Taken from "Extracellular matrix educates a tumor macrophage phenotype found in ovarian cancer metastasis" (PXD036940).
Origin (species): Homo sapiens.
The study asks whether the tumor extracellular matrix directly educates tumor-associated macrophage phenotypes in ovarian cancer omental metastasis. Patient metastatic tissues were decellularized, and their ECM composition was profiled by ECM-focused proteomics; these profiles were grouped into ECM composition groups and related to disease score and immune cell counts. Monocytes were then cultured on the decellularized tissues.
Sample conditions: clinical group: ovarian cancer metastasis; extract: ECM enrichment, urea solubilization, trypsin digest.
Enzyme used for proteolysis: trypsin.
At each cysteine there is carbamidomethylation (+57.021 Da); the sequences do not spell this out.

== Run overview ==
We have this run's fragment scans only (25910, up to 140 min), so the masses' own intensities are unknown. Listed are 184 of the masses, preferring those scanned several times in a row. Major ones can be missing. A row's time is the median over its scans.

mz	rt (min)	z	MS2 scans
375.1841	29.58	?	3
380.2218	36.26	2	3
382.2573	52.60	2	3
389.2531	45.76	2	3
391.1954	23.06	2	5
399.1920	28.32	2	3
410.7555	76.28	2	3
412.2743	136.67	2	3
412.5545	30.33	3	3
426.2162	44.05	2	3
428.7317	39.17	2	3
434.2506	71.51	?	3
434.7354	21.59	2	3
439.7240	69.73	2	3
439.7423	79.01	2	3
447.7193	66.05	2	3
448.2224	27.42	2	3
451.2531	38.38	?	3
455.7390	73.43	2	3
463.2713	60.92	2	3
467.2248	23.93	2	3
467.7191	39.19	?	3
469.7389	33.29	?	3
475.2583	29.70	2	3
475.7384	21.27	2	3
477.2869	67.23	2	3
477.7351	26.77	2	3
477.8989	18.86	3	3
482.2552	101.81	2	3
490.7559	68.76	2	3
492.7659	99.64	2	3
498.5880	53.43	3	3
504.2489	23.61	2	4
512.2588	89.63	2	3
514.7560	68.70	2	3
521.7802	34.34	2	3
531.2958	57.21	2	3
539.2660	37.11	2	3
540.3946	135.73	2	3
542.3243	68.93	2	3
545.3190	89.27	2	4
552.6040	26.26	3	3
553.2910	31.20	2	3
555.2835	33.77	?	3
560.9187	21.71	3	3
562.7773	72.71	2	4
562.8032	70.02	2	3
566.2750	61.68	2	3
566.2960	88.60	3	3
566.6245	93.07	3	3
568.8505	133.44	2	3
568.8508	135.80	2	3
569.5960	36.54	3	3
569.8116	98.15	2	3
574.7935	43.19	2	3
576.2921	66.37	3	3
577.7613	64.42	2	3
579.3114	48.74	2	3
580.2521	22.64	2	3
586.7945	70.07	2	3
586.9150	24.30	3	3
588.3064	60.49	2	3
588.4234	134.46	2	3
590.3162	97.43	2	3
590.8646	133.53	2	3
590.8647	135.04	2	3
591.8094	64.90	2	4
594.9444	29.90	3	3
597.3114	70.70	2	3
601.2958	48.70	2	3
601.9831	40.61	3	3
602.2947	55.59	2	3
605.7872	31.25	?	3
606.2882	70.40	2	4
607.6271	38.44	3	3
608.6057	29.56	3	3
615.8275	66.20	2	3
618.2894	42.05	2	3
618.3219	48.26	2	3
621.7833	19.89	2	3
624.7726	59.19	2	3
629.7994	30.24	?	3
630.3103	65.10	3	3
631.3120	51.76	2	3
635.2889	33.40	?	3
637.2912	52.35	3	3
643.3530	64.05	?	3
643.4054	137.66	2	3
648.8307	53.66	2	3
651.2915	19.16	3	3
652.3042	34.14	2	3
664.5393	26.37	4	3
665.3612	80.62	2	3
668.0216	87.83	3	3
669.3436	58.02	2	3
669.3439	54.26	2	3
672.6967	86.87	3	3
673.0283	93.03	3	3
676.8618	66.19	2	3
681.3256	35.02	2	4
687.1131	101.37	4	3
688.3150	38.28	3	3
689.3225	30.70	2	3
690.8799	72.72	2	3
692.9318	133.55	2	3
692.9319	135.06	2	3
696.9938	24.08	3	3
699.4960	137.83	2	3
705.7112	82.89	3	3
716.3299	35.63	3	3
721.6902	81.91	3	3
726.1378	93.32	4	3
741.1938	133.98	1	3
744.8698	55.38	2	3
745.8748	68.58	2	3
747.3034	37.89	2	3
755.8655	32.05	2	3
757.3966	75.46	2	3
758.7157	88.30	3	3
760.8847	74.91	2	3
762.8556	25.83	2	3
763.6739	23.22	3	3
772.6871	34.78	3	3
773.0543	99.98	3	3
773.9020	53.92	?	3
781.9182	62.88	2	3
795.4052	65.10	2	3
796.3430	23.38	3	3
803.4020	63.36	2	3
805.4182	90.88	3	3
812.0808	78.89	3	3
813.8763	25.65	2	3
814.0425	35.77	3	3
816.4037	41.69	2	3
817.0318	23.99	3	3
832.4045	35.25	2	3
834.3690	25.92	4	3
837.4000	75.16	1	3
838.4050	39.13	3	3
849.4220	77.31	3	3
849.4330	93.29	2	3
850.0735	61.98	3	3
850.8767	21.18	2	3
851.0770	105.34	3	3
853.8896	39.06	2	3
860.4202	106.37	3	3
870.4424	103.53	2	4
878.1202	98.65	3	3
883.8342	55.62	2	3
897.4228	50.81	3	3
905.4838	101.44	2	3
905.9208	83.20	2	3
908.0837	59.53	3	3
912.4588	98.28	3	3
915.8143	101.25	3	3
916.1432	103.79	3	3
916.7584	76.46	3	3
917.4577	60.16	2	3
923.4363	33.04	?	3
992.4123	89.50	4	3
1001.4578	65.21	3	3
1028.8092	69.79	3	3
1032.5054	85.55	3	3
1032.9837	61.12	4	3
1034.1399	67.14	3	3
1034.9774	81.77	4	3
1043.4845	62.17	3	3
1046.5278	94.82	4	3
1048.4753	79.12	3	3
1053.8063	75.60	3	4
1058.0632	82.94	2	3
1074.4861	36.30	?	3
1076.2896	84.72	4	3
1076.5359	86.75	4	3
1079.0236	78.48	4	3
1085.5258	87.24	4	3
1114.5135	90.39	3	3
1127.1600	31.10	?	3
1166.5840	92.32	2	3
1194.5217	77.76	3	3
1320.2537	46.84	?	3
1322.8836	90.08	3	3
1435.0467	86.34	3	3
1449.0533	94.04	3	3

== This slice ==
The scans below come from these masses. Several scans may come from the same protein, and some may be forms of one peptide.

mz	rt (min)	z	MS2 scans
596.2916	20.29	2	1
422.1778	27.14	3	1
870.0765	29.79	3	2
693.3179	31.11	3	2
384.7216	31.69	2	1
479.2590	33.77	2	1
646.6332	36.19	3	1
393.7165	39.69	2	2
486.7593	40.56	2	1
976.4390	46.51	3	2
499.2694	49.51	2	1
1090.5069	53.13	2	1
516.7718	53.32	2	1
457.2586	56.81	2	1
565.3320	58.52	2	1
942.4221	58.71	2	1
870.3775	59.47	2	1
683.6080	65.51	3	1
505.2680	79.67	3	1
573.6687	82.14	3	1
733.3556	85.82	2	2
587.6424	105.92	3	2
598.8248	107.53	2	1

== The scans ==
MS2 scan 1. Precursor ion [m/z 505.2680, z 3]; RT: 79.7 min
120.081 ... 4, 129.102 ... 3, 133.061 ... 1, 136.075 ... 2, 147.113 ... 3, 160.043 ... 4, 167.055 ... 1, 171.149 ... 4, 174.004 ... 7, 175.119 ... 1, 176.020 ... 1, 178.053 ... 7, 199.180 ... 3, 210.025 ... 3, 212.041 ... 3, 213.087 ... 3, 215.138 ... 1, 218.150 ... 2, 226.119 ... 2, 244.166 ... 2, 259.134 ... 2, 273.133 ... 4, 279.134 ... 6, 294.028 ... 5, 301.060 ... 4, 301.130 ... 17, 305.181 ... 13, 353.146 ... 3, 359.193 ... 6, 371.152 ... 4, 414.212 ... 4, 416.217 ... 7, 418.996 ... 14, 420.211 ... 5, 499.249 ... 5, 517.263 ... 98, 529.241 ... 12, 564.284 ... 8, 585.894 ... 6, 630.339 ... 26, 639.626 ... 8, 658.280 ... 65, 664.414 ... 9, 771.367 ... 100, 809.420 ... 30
Proposed peptide: HYIDELLIPDSAK (0.99)
From: Transforming growth factor-beta-induced protein ig-h3 (TGFBI, Q15582)
What each peak is:
y1+: 147.113
y2+: 218.150
y3+: 305.181
y4+: 420.211
y5+: 517.263
y5++: 259.134
y6+: 630.339
b2+: 301.130
b3+: 414.212
b4+: 529.241
b5+: 658.280
b6+: 771.367
y1-H2O+: 129.102
y5-H2O+: 499.249
a2+: 273.133
int PD: 213.087
imm(Y): 136.075

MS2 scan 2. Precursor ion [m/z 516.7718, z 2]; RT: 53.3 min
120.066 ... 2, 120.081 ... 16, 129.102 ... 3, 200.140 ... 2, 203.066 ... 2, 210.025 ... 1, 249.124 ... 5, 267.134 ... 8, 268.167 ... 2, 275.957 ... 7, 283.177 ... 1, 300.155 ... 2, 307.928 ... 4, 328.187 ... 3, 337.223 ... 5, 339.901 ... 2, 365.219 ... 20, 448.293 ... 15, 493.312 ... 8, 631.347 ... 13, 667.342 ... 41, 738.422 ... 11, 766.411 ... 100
Proposed peptide: SDAKPPAVFT (0.99)
From: Chymase (CMA1, P23946)
What each peak is:
y1+: 120.066
y2+: 267.134
y6+: 631.347
b2+: 203.066
b7+: 667.342
b8+: 766.411
y2-H2O+: 249.124
int AK: 200.140
int PAV: 268.167
int PPAV: 365.219
imm(F): 120.081

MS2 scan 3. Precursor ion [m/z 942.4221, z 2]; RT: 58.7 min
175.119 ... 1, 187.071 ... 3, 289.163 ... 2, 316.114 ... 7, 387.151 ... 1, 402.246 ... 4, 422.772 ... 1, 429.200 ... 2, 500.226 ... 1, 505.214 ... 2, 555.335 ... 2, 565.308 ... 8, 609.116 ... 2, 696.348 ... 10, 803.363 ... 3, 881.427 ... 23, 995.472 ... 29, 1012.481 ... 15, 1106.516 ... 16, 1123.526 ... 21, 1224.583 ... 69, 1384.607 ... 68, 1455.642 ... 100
Proposed peptide: GEEIACTQNGQMYLNR (0.99)
From: Collagen alpha-2(V) chain (COL5A2, P05997)
What each peak is:
y1+: 175.119
y2+: 289.163
y3+: 402.246
y4+: 565.308
y5+: 696.348
y7+: 881.427
y8+: 995.472
y9+: 1123.526
y10+: 1224.583
y11+: 1384.607
y12+: 1455.642
b2+: 187.071
b3+: 316.114
b4+: 429.200

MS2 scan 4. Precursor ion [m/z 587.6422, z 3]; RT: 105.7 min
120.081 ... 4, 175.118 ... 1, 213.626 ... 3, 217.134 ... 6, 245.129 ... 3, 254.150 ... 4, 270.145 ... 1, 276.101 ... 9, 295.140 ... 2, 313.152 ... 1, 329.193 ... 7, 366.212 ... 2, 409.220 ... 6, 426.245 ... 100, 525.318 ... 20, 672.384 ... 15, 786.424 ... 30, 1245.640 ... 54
Proposed peptide: GTLPFPSQFNFVPPGR (0.90)
From: Chymase (CMA1, P23946)
What each peak is:
y1+: 175.118
y3+: 329.193
y4+: 426.245
y4++: 213.626
y5+: 525.318
y6+: 672.384
y7+: 786.424
y11+: 1245.640
y4-NH3+: 409.220
b3-H2O+: 254.150
int PF-CO: 217.134
int PF: 245.129
int PSQ-H2O: 295.140
int PSQ: 313.152
imm(F): 120.081

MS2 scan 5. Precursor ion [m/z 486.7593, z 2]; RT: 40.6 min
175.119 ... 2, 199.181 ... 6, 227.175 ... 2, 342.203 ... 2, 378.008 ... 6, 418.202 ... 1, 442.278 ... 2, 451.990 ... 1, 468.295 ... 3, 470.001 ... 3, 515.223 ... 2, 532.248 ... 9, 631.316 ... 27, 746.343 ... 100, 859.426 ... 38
Proposed peptide: LLDVNNQ[Deamidated]R (0.60); alternatively LLDVNN[Deamidated]QR (0.35)
These differ only in where the modification sits.
From: Agrin (AGRN, O00468)
What each peak is, assuming the first:
y1+: 175.119
y3+: 418.202
y4+: 532.248
y5+: 631.316
y6+: 746.343
y7+: 859.426
b2+: 227.175
b3+: 342.203
y4-NH3+: 515.223
a2+: 199.181

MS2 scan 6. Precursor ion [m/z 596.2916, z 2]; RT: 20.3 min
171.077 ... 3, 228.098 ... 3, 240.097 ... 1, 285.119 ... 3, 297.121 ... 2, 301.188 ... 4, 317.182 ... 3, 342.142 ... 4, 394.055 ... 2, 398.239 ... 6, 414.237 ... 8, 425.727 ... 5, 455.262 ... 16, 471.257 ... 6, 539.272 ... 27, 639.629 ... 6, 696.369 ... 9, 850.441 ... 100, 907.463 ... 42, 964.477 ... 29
Proposed peptide: GGP[Oxidation]GGPGPQGPP[Oxidation]GK (0.60); alternatively GGP[Oxidation]GGPGP[Oxidation]QGPPGK (0.05)
These differ only in where the modification sits.
From: Collagen alpha-1(III) chain (COL3A1, P02461), if the peptide is right
What each peak is, assuming the first:
y3+: 317.182
y4+: 414.237
y5+: 471.257
y7+: 696.369
y9+: 850.441
y9++: 425.727
y10+: 907.463
y11+: 964.477
y12++: 539.272
b3+: 228.098
b4+: 285.119
b5+: 342.142
int GP[Oxidation]: 171.077

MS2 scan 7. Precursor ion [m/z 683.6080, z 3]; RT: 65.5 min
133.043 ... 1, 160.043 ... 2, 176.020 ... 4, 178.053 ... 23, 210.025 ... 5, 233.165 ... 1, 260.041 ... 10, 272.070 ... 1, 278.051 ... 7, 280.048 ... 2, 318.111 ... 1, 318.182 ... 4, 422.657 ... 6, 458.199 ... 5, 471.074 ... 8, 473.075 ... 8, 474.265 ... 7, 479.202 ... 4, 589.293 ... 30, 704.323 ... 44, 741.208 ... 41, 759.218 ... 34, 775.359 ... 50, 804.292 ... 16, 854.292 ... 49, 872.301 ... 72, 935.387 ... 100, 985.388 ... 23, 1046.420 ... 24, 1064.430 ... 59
Proposed peptide: ECCHGDLLECADDRADL (0.99)
From: Albumin (ALB, P02768)
What each peak is:
y4+: 474.265
y5+: 589.293
y6+: 704.323
y7+: 775.359
y8+: 935.387
y9+: 1064.430
b6+: 759.218
b7+: 872.301
b8+: 985.388
y9-H2O+: 1046.420
b2-H2O+: 272.070
b6-H2O+: 741.208
b7-H2O+: 854.292
int ADDR: 458.199
imm(C(cam)): 133.043

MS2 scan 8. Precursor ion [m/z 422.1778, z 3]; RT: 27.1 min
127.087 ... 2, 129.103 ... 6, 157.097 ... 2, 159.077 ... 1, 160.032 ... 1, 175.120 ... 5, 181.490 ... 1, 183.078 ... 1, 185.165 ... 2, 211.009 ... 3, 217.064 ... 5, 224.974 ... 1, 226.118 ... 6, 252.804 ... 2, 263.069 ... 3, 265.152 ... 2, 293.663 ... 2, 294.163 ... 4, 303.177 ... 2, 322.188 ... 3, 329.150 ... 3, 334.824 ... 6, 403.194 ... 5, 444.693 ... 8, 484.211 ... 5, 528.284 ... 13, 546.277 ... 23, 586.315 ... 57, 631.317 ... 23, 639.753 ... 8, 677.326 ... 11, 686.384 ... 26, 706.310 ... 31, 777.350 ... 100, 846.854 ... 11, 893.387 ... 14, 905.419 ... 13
Proposed peptide: M[Oxidation]DPQACSHFR (0.90); alternatively MDP[Oxidation]QACSHFR (0.10)
These differ only in where the modification sits.
From: Chymase (CMA1, P23946)
What each peak is, assuming the first:
y1+: 175.120
y2+: 322.188
y4+: 546.277
y5+: 706.310
y6+: 777.350
y7+: 905.419
y8+++: 334.824
b2+: 263.069
y7-NH3++: 444.693
int PQ: 226.118

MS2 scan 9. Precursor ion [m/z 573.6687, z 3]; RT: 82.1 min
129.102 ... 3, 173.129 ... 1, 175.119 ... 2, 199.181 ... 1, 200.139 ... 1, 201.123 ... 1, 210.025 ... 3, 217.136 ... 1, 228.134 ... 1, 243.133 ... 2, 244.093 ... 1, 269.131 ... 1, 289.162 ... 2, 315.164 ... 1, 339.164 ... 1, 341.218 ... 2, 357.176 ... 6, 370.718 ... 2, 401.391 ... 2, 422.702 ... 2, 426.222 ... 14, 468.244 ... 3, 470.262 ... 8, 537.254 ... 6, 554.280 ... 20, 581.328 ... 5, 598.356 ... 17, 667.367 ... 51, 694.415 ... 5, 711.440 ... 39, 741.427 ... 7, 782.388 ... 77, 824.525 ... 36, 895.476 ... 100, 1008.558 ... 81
Proposed peptide: KLENLLLLDLQHNR (0.99)
From: Prolargin (PRELP, P51888)
What each peak is:
y1+: 175.119
y2+: 289.162
y3+: 426.222
y4+: 554.280
y5+: 667.367
y6+: 782.388
y7+: 895.476
y8+: 1008.558
b5+: 598.356
b6+: 711.440
b7+: 824.525
y4-NH3+: 537.254
y4-NH3++: 269.131
b4-NH3+: 468.244
b5-NH3+: 581.328
b6-NH3+: 694.415
int NL-CO: 200.139
int NL: 228.134
int LE: 243.133
int EN: 244.093
int LEN-H2O: 339.164
int NLL: 341.218
int LEN: 357.176
int LENL: 470.262

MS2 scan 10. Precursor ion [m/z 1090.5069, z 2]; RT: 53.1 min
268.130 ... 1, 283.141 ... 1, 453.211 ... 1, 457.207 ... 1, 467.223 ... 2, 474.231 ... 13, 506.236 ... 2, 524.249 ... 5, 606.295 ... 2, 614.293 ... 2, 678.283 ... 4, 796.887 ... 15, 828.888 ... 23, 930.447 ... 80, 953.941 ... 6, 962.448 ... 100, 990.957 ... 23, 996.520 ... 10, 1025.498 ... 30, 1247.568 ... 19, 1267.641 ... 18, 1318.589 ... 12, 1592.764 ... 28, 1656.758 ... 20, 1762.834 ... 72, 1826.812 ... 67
Proposed peptide: GAAGPP[Oxidation]GPP[Oxidation]GAAGTP[Oxidation]GLQGM[Oxidation]P[Oxidation]GER (0.35)
From: Collagen alpha-1(III) chain (COL3A1, P02461), if the peptide is right
What each peak is:
y4+: 474.231
y6+: 678.283
y12+: 1247.568
y13+: 1318.589
y17+: 1656.758
y17++: 828.888
y19+: 1826.812
y20++: 962.448
y21++: 990.957
b6+: 467.223
b7+: 524.249
y4-NH3+: 457.207
y6-CH4SO+: 614.293
y10-CH4SO+: 1025.498
y17-CH4SO+: 1592.764
y17-CH4SO++: 796.887
y19-CH4SO+: 1762.834
y20-CH4SO++: 930.447
y20-NH3++: 953.941
b7-H2O+: 506.236
int GPP[Oxidation]: 268.130

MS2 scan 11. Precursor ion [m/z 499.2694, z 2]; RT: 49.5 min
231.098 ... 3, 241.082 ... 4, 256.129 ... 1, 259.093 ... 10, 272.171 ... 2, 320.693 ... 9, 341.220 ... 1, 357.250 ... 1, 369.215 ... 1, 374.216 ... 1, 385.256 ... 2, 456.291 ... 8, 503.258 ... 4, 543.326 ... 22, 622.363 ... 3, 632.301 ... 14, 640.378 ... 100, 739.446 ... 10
Proposed peptide: EEVPSALPR (0.99)
From: Prolargin (PRELP, P51888)
What each peak is:
y2+: 272.171
y3+: 385.256
y4+: 456.291
y5+: 543.326
y6+: 640.378
y6++: 320.693
y7+: 739.446
b2+: 259.093
y6-H2O+: 622.363
b2-H2O+: 241.082
a2+: 231.098
int PSA: 256.129
int PSAL: 369.215

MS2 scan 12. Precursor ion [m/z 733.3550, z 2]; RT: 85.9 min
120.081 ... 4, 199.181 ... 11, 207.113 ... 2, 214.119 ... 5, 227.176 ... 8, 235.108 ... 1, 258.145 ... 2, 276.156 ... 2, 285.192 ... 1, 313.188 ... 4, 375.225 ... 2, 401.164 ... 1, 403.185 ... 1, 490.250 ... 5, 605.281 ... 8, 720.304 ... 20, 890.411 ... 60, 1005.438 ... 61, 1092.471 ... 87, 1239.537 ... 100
Proposed peptide: LLFSDGLDDDVEK (0.99)
From: Collagen alpha-6(VI) chain (COL6A6, A6NMZ7)
What each peak is:
y2+: 276.156
y3+: 375.225
y4+: 490.250
y5+: 605.281
y6+: 720.304
y8+: 890.411
y9+: 1005.438
y10+: 1092.471
y11+: 1239.537
b2+: 227.176
y2-H2O+: 258.145
a2+: 199.181
int FS-CO: 207.113
int FS: 235.108
int DGLD: 401.164
imm(F): 120.081

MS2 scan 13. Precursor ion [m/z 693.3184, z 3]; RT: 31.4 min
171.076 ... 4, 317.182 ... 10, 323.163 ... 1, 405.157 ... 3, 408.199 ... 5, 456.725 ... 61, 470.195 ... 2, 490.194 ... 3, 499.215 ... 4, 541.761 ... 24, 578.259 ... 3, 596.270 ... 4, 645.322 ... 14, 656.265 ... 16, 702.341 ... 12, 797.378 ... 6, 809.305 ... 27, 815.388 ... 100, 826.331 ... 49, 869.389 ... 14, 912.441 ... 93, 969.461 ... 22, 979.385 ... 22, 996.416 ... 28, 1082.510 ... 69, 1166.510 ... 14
Proposed peptide: GLP[Oxidation]GP[Oxidation]P[Oxidation]GSNGNP[Oxidation]GPP[Oxidation]GPSGSP[Oxidation]GK (0.35)
From: Collagen alpha-1(III) chain (COL3A1, P02461), if the peptide is right
What each peak is:
y3+: 317.182
y7+: 645.322
y7++: 323.163
y8+: 702.341
y9+: 815.388
y9++: 408.199
y10+: 912.441
y10++: 456.725
y11+: 969.461
y12+: 1082.510
y12++: 541.761
y19++: 869.389
b13+: 1166.510
y9-H2O+: 797.378
int P[Oxidation]G: 171.076
int P[Oxidation]GPSGS: 499.215

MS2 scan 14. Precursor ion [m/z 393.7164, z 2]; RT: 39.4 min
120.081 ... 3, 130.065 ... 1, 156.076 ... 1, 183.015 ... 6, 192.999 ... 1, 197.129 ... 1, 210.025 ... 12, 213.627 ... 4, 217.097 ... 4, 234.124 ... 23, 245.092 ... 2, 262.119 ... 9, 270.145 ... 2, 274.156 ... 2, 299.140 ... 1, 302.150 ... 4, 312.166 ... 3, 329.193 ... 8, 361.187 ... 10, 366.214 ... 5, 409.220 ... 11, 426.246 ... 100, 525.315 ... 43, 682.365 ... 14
Relative to scan 4, the neutral mass is about 974.49 Da lighter. Shared peaks include that scan's y3+, y4+, y4++ and y5+.
Proposed peptide: NFVPPGR (0.90)
From: Chymase (CMA1, P23946)
What each peak is:
y3+: 329.193
y4+: 426.246
y4++: 213.627
y5+: 525.315
b2+: 262.119
b3+: 361.187
y3-NH3+: 312.166
y4-NH3+: 409.220
b2-NH3+: 245.092
a2+: 234.124
int VP: 197.129
imm(F): 120.081

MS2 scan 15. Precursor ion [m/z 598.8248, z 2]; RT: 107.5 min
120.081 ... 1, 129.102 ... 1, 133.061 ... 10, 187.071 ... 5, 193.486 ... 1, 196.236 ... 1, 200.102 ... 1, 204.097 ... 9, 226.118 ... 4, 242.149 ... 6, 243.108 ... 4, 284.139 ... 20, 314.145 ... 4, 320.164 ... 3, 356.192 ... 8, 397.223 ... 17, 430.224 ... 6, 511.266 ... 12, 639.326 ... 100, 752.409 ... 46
Proposed peptide: PWINQILQAN (0.99)
From: Chymase (CMA1, P23946)
What each peak is:
y1+: 133.061
y2+: 204.097
b2+: 284.139
b3+: 397.223
b4+: 511.266
b5+: 639.326
b6+: 752.409
y2-NH3+: 187.071
y3-H2O+: 314.145
int QA: 200.102
int QI: 242.149
int NQ: 243.108
int INQ: 356.192

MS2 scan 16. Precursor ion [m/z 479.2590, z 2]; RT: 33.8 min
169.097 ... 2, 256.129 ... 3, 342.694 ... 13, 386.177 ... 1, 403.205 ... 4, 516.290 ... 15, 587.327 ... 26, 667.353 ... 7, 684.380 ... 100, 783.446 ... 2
Proposed peptide: SSVPAINNR (0.99)
From: Prolargin (PRELP, P51888)
What each peak is:
y3+: 403.205
y4+: 516.290
y5+: 587.327
y6+: 684.380
y6++: 342.694
y7+: 783.446
y3-NH3+: 386.177
y6-NH3+: 667.353
b3-H2O+: 256.129
int PA: 169.097

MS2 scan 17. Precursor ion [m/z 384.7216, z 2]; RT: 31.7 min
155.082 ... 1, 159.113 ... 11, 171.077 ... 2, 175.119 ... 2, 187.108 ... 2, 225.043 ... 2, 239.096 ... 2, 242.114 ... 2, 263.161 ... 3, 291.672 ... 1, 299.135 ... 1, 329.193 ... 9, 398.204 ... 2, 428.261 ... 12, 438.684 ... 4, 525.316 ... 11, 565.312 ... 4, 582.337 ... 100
Proposed peptide: SVGPVGPR (0.99)
From: Collagen alpha-2(V) chain (COL5A2, P05997) (or a close relative)
What each peak is:
y1+: 175.119
y3+: 329.193
y4+: 428.261
y5+: 525.316
y5++: 263.161
y6+: 582.337
y6++: 291.672
b2+: 187.108
y6-NH3+: 565.312
a2+: 159.113
int GP: 155.082

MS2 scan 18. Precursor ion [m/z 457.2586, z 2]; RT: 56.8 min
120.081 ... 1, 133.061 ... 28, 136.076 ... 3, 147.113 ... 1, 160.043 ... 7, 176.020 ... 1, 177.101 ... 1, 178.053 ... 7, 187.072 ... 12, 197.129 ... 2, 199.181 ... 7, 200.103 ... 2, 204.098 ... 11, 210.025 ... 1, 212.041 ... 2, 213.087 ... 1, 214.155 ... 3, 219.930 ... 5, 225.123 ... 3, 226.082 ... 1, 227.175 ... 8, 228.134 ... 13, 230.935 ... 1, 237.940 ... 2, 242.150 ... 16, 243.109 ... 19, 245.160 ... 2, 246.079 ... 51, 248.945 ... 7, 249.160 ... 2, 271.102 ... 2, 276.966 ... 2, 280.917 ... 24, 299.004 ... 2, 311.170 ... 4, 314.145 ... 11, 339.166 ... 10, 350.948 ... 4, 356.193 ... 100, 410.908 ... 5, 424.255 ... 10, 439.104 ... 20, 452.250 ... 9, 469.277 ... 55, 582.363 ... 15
Against scan 15, the neutral mass is about 283.13 Da lighter. Recurring here: scan 15's y1+ and y2+. Moved by the same mass: scan 15's b4+ to 228.134 (b2+ here), b5+ to 356.193 (b3+ here), b6+ to 469.277 (b4+ here).
Proposed peptide: INQILQAN (0.99)
From: Chymase (CMA1, P23946)
What each peak is:
y1+: 133.061
y2+: 204.098
b2+: 228.134
b3+: 356.193
b4+: 469.277
b5+: 582.363
y2-NH3+: 187.072
y3-H2O+: 314.145
b3-NH3+: 339.166
b4-NH3+: 452.250
int IL-CO: 199.181
int QA: 200.103
int QI-CO: 214.155
int IL: 227.175
int QI: 242.150
int NQ: 243.109

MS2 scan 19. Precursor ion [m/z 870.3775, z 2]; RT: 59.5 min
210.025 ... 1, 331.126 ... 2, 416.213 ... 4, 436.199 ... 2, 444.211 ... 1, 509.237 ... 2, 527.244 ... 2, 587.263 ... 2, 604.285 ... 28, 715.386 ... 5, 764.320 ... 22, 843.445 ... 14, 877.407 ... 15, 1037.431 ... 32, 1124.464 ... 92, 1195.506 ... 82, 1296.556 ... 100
Proposed peptide: SADGLTASCLCPATCR (0.99)
From: Agrin (AGRN, O00468)
What each peak is:
y3+: 436.199
y5+: 604.285
y6+: 764.320
y7+: 877.407
y8+: 1037.431
y9+: 1124.464
y10+: 1195.506
y11+: 1296.556
b4+: 331.126
b5+: 444.211
y5-NH3+: 587.263
b6-H2O+: 527.244
a5+: 416.213

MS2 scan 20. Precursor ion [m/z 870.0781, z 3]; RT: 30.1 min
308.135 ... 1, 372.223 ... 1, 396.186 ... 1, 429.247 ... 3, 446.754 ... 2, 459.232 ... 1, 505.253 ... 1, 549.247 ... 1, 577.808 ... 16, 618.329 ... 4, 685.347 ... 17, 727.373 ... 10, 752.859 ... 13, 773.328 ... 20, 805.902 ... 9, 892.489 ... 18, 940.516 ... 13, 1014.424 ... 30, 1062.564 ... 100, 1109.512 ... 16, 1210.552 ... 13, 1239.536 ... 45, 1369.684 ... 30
Proposed peptide: GDRGENGSP[Oxidation]GAPGAP[Oxidation]GHP[Oxidation]GPP[Oxidation]GPVGPAGK (0.20); alternatively GDRGENGSPGAP[Oxidation]GAP[Oxidation]GHP[Oxidation]GPP[Oxidation]GPVGPAGK (0.15)
These differ only in where the modification sits.
From: Collagen alpha-1(III) chain (COL3A1, P02461), if the peptide is right
What each peak is, assuming the first:
y4+: 372.223
y5+: 429.247
y10+: 892.489
y10++: 446.754
y12+: 1062.564
y15+: 1369.684
y15++: 685.347
b8+: 773.328
b11+: 1014.424
b14+: 1239.536
int P[Oxidation]GH: 308.135
int P[Oxidation]GAPG: 396.186

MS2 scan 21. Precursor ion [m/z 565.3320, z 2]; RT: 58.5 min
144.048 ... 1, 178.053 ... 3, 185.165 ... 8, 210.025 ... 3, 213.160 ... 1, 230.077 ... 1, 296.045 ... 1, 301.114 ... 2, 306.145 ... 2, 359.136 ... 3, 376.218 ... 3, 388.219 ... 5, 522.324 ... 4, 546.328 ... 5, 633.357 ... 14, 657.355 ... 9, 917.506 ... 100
Proposed peptide: VIGGGISGLSAAK (0.90)
From: Amine oxidase [flavin-containing] A (MAOA, P21397)
What each peak is:
y4+: 376.218
y6+: 546.328
y7+: 633.357
y11+: 917.506
b2+: 213.160
a2+: 185.165

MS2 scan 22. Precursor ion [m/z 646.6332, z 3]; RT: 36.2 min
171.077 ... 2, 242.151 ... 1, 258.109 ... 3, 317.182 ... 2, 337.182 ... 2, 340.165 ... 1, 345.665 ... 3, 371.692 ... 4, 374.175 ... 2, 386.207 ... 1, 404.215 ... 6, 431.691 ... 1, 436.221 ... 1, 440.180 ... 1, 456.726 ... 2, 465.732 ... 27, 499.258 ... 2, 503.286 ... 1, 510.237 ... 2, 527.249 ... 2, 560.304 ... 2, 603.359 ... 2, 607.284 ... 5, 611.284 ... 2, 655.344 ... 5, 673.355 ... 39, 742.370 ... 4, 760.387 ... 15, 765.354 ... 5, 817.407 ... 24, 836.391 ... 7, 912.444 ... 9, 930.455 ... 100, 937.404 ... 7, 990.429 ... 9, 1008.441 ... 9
Proposed peptide: DGPP[Oxidation]GPAGNTGAP[Oxidation]GSP[Oxidation]GVSGP[Oxidation]K (0.35)
From: Collagen alpha-1(III) chain (COL3A1, P02461), if the peptide is right
What each peak is:
y3+: 317.182
y4+: 404.215
y5+: 503.286
y6+: 560.304
y7+: 673.355
y7++: 337.182
y8+: 760.387
y9+: 817.407
y10+: 930.455
y10++: 465.732
b5+: 440.180
b11+: 937.404
b12+: 1008.441
y2-H2O+: 242.151
y4-H2O+: 386.207
y7-H2O+: 655.344
y8-H2O+: 742.370
y8-H2O++: 371.692
y10-H2O+: 912.444
y10-H2O++: 456.726
b12-H2O+: 990.429
int P[Oxidation]G: 171.077
int P[Oxidation]GS: 258.109
int PAGN: 340.165
int PP[Oxidation]GPA: 436.221
int P[Oxidation]GSP[Oxidation]GV: 527.249

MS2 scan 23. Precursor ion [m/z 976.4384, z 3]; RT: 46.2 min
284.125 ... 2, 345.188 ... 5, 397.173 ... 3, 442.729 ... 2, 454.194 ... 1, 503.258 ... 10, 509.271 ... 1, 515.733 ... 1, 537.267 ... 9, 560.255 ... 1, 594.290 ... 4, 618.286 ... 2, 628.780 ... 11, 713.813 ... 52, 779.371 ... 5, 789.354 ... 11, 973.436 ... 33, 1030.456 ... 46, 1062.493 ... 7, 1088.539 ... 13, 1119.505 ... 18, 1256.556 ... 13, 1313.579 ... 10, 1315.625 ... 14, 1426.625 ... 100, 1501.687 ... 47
Proposed peptide: GP[Oxidation]P[Oxidation]GPVGPP[Oxidation]GSNGPVGEP[Oxidation]GPEGP[Oxidation]AGNDGTP[Oxidation]GR (0.35)
From: Collagen alpha-2(V) chain (COL5A2, P05997), if the peptide is right
What each peak is:
y3+: 345.188
y5+: 503.258
y6+: 618.286
y8+: 789.354
y10+: 973.436
y11+: 1030.456
y11++: 515.733
y13+: 1256.556
y13++: 628.780
y14+: 1313.579
y15+: 1426.625
y15++: 713.813
b3+: 284.125
b6+: 537.267
b7+: 594.290
b12+: 1062.493
b13+: 1119.505
b15+: 1315.625
b17+: 1501.687
a6+: 509.271
int EP[Oxidation]GP: 397.173
int P[Oxidation]GPEG: 454.194

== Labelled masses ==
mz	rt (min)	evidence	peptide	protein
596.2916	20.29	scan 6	GGP[Oxidation]GGPGPQGPP[Oxidation]GK (uncertain)	COL3A1, if the peptide is right
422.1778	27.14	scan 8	M[Oxidation]DPQACSHFR (site uncertain)	CMA1
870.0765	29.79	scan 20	GDRGENGSP[Oxidation]GAPGAP[Oxidation]GHP[Oxidation]GPP[Oxidation]GPVGPAGK (only a guess)	COL3A1, if the peptide is right
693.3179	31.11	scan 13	GLP[Oxidation]GP[Oxidation]P[Oxidation]GSNGNP[Oxidation]GPP[Oxidation]GPSGSP[Oxidation]GK (only a guess)	COL3A1, if the peptide is right
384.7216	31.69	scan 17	SVGPVGPR	COL5A2 (or a close relative)
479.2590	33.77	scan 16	SSVPAINNR	PRELP
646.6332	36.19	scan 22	DGPP[Oxidation]GPAGNTGAP[Oxidation]GSP[Oxidation]GVSGP[Oxidation]K (only a guess)	COL3A1, if the peptide is right
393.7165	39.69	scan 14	NFVPPGR	CMA1
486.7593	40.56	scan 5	LLDVNNQ[Deamidated]R (site uncertain)	AGRN
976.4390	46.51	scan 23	GP[Oxidation]P[Oxidation]GPVGPP[Oxidation]GSNGPVGEP[Oxidation]GPEGP[Oxidation]AGNDGTP[Oxidation]GR (only a guess)	COL5A2, if the peptide is right
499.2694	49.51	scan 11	EEVPSALPR	PRELP
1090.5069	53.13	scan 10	GAAGPP[Oxidation]GPP[Oxidation]GAAGTP[Oxidation]GLQGM[Oxidation]P[Oxidation]GER (only a guess)	COL3A1, if the peptide is right
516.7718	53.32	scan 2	SDAKPPAVFT	CMA1
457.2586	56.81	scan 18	INQILQAN	CMA1
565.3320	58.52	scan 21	VIGGGISGLSAAK	MAOA
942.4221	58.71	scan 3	GEEIACTQNGQMYLNR	COL5A2
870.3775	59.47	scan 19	SADGLTASCLCPATCR	AGRN
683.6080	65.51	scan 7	ECCHGDLLECADDRADL	ALB
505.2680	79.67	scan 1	HYIDELLIPDSAK	TGFBI
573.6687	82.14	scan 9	KLENLLLLDLQHNR	PRELP
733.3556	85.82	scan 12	LLFSDGLDDDVEK	COL6A6
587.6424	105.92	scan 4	GTLPFPSQFNFVPPGR	CMA1
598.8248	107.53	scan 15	PWINQILQAN	CMA1

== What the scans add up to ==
- Scans 2, 4, 8, 14, 15 and 18: 6 peptides of Chymase (CMA1, P23946). These scans cover residues 127-142, 170-179, 222-231 and 238-247 of its 247 residues.
- Scans 3 and 17: 2 peptides of Collagen alpha-2(V) chain (COL5A2, P05997). These scans cover residues 36-51 and 214-221 of its 1499 residues. 1 of the peptides could also come from a close relative. Scan 23 may belong here too.
- Scans 5 and 19: 2 peptides of Agrin (AGRN, O00468). These scans cover residues 262-277 and 1522-1529 of its 2068 residues.
- Scans 9, 11 and 16: 3 peptides of Prolargin (PRELP, P51888). These scans cover residues 163-171, 193-206 and 304-312 of its 382 residues.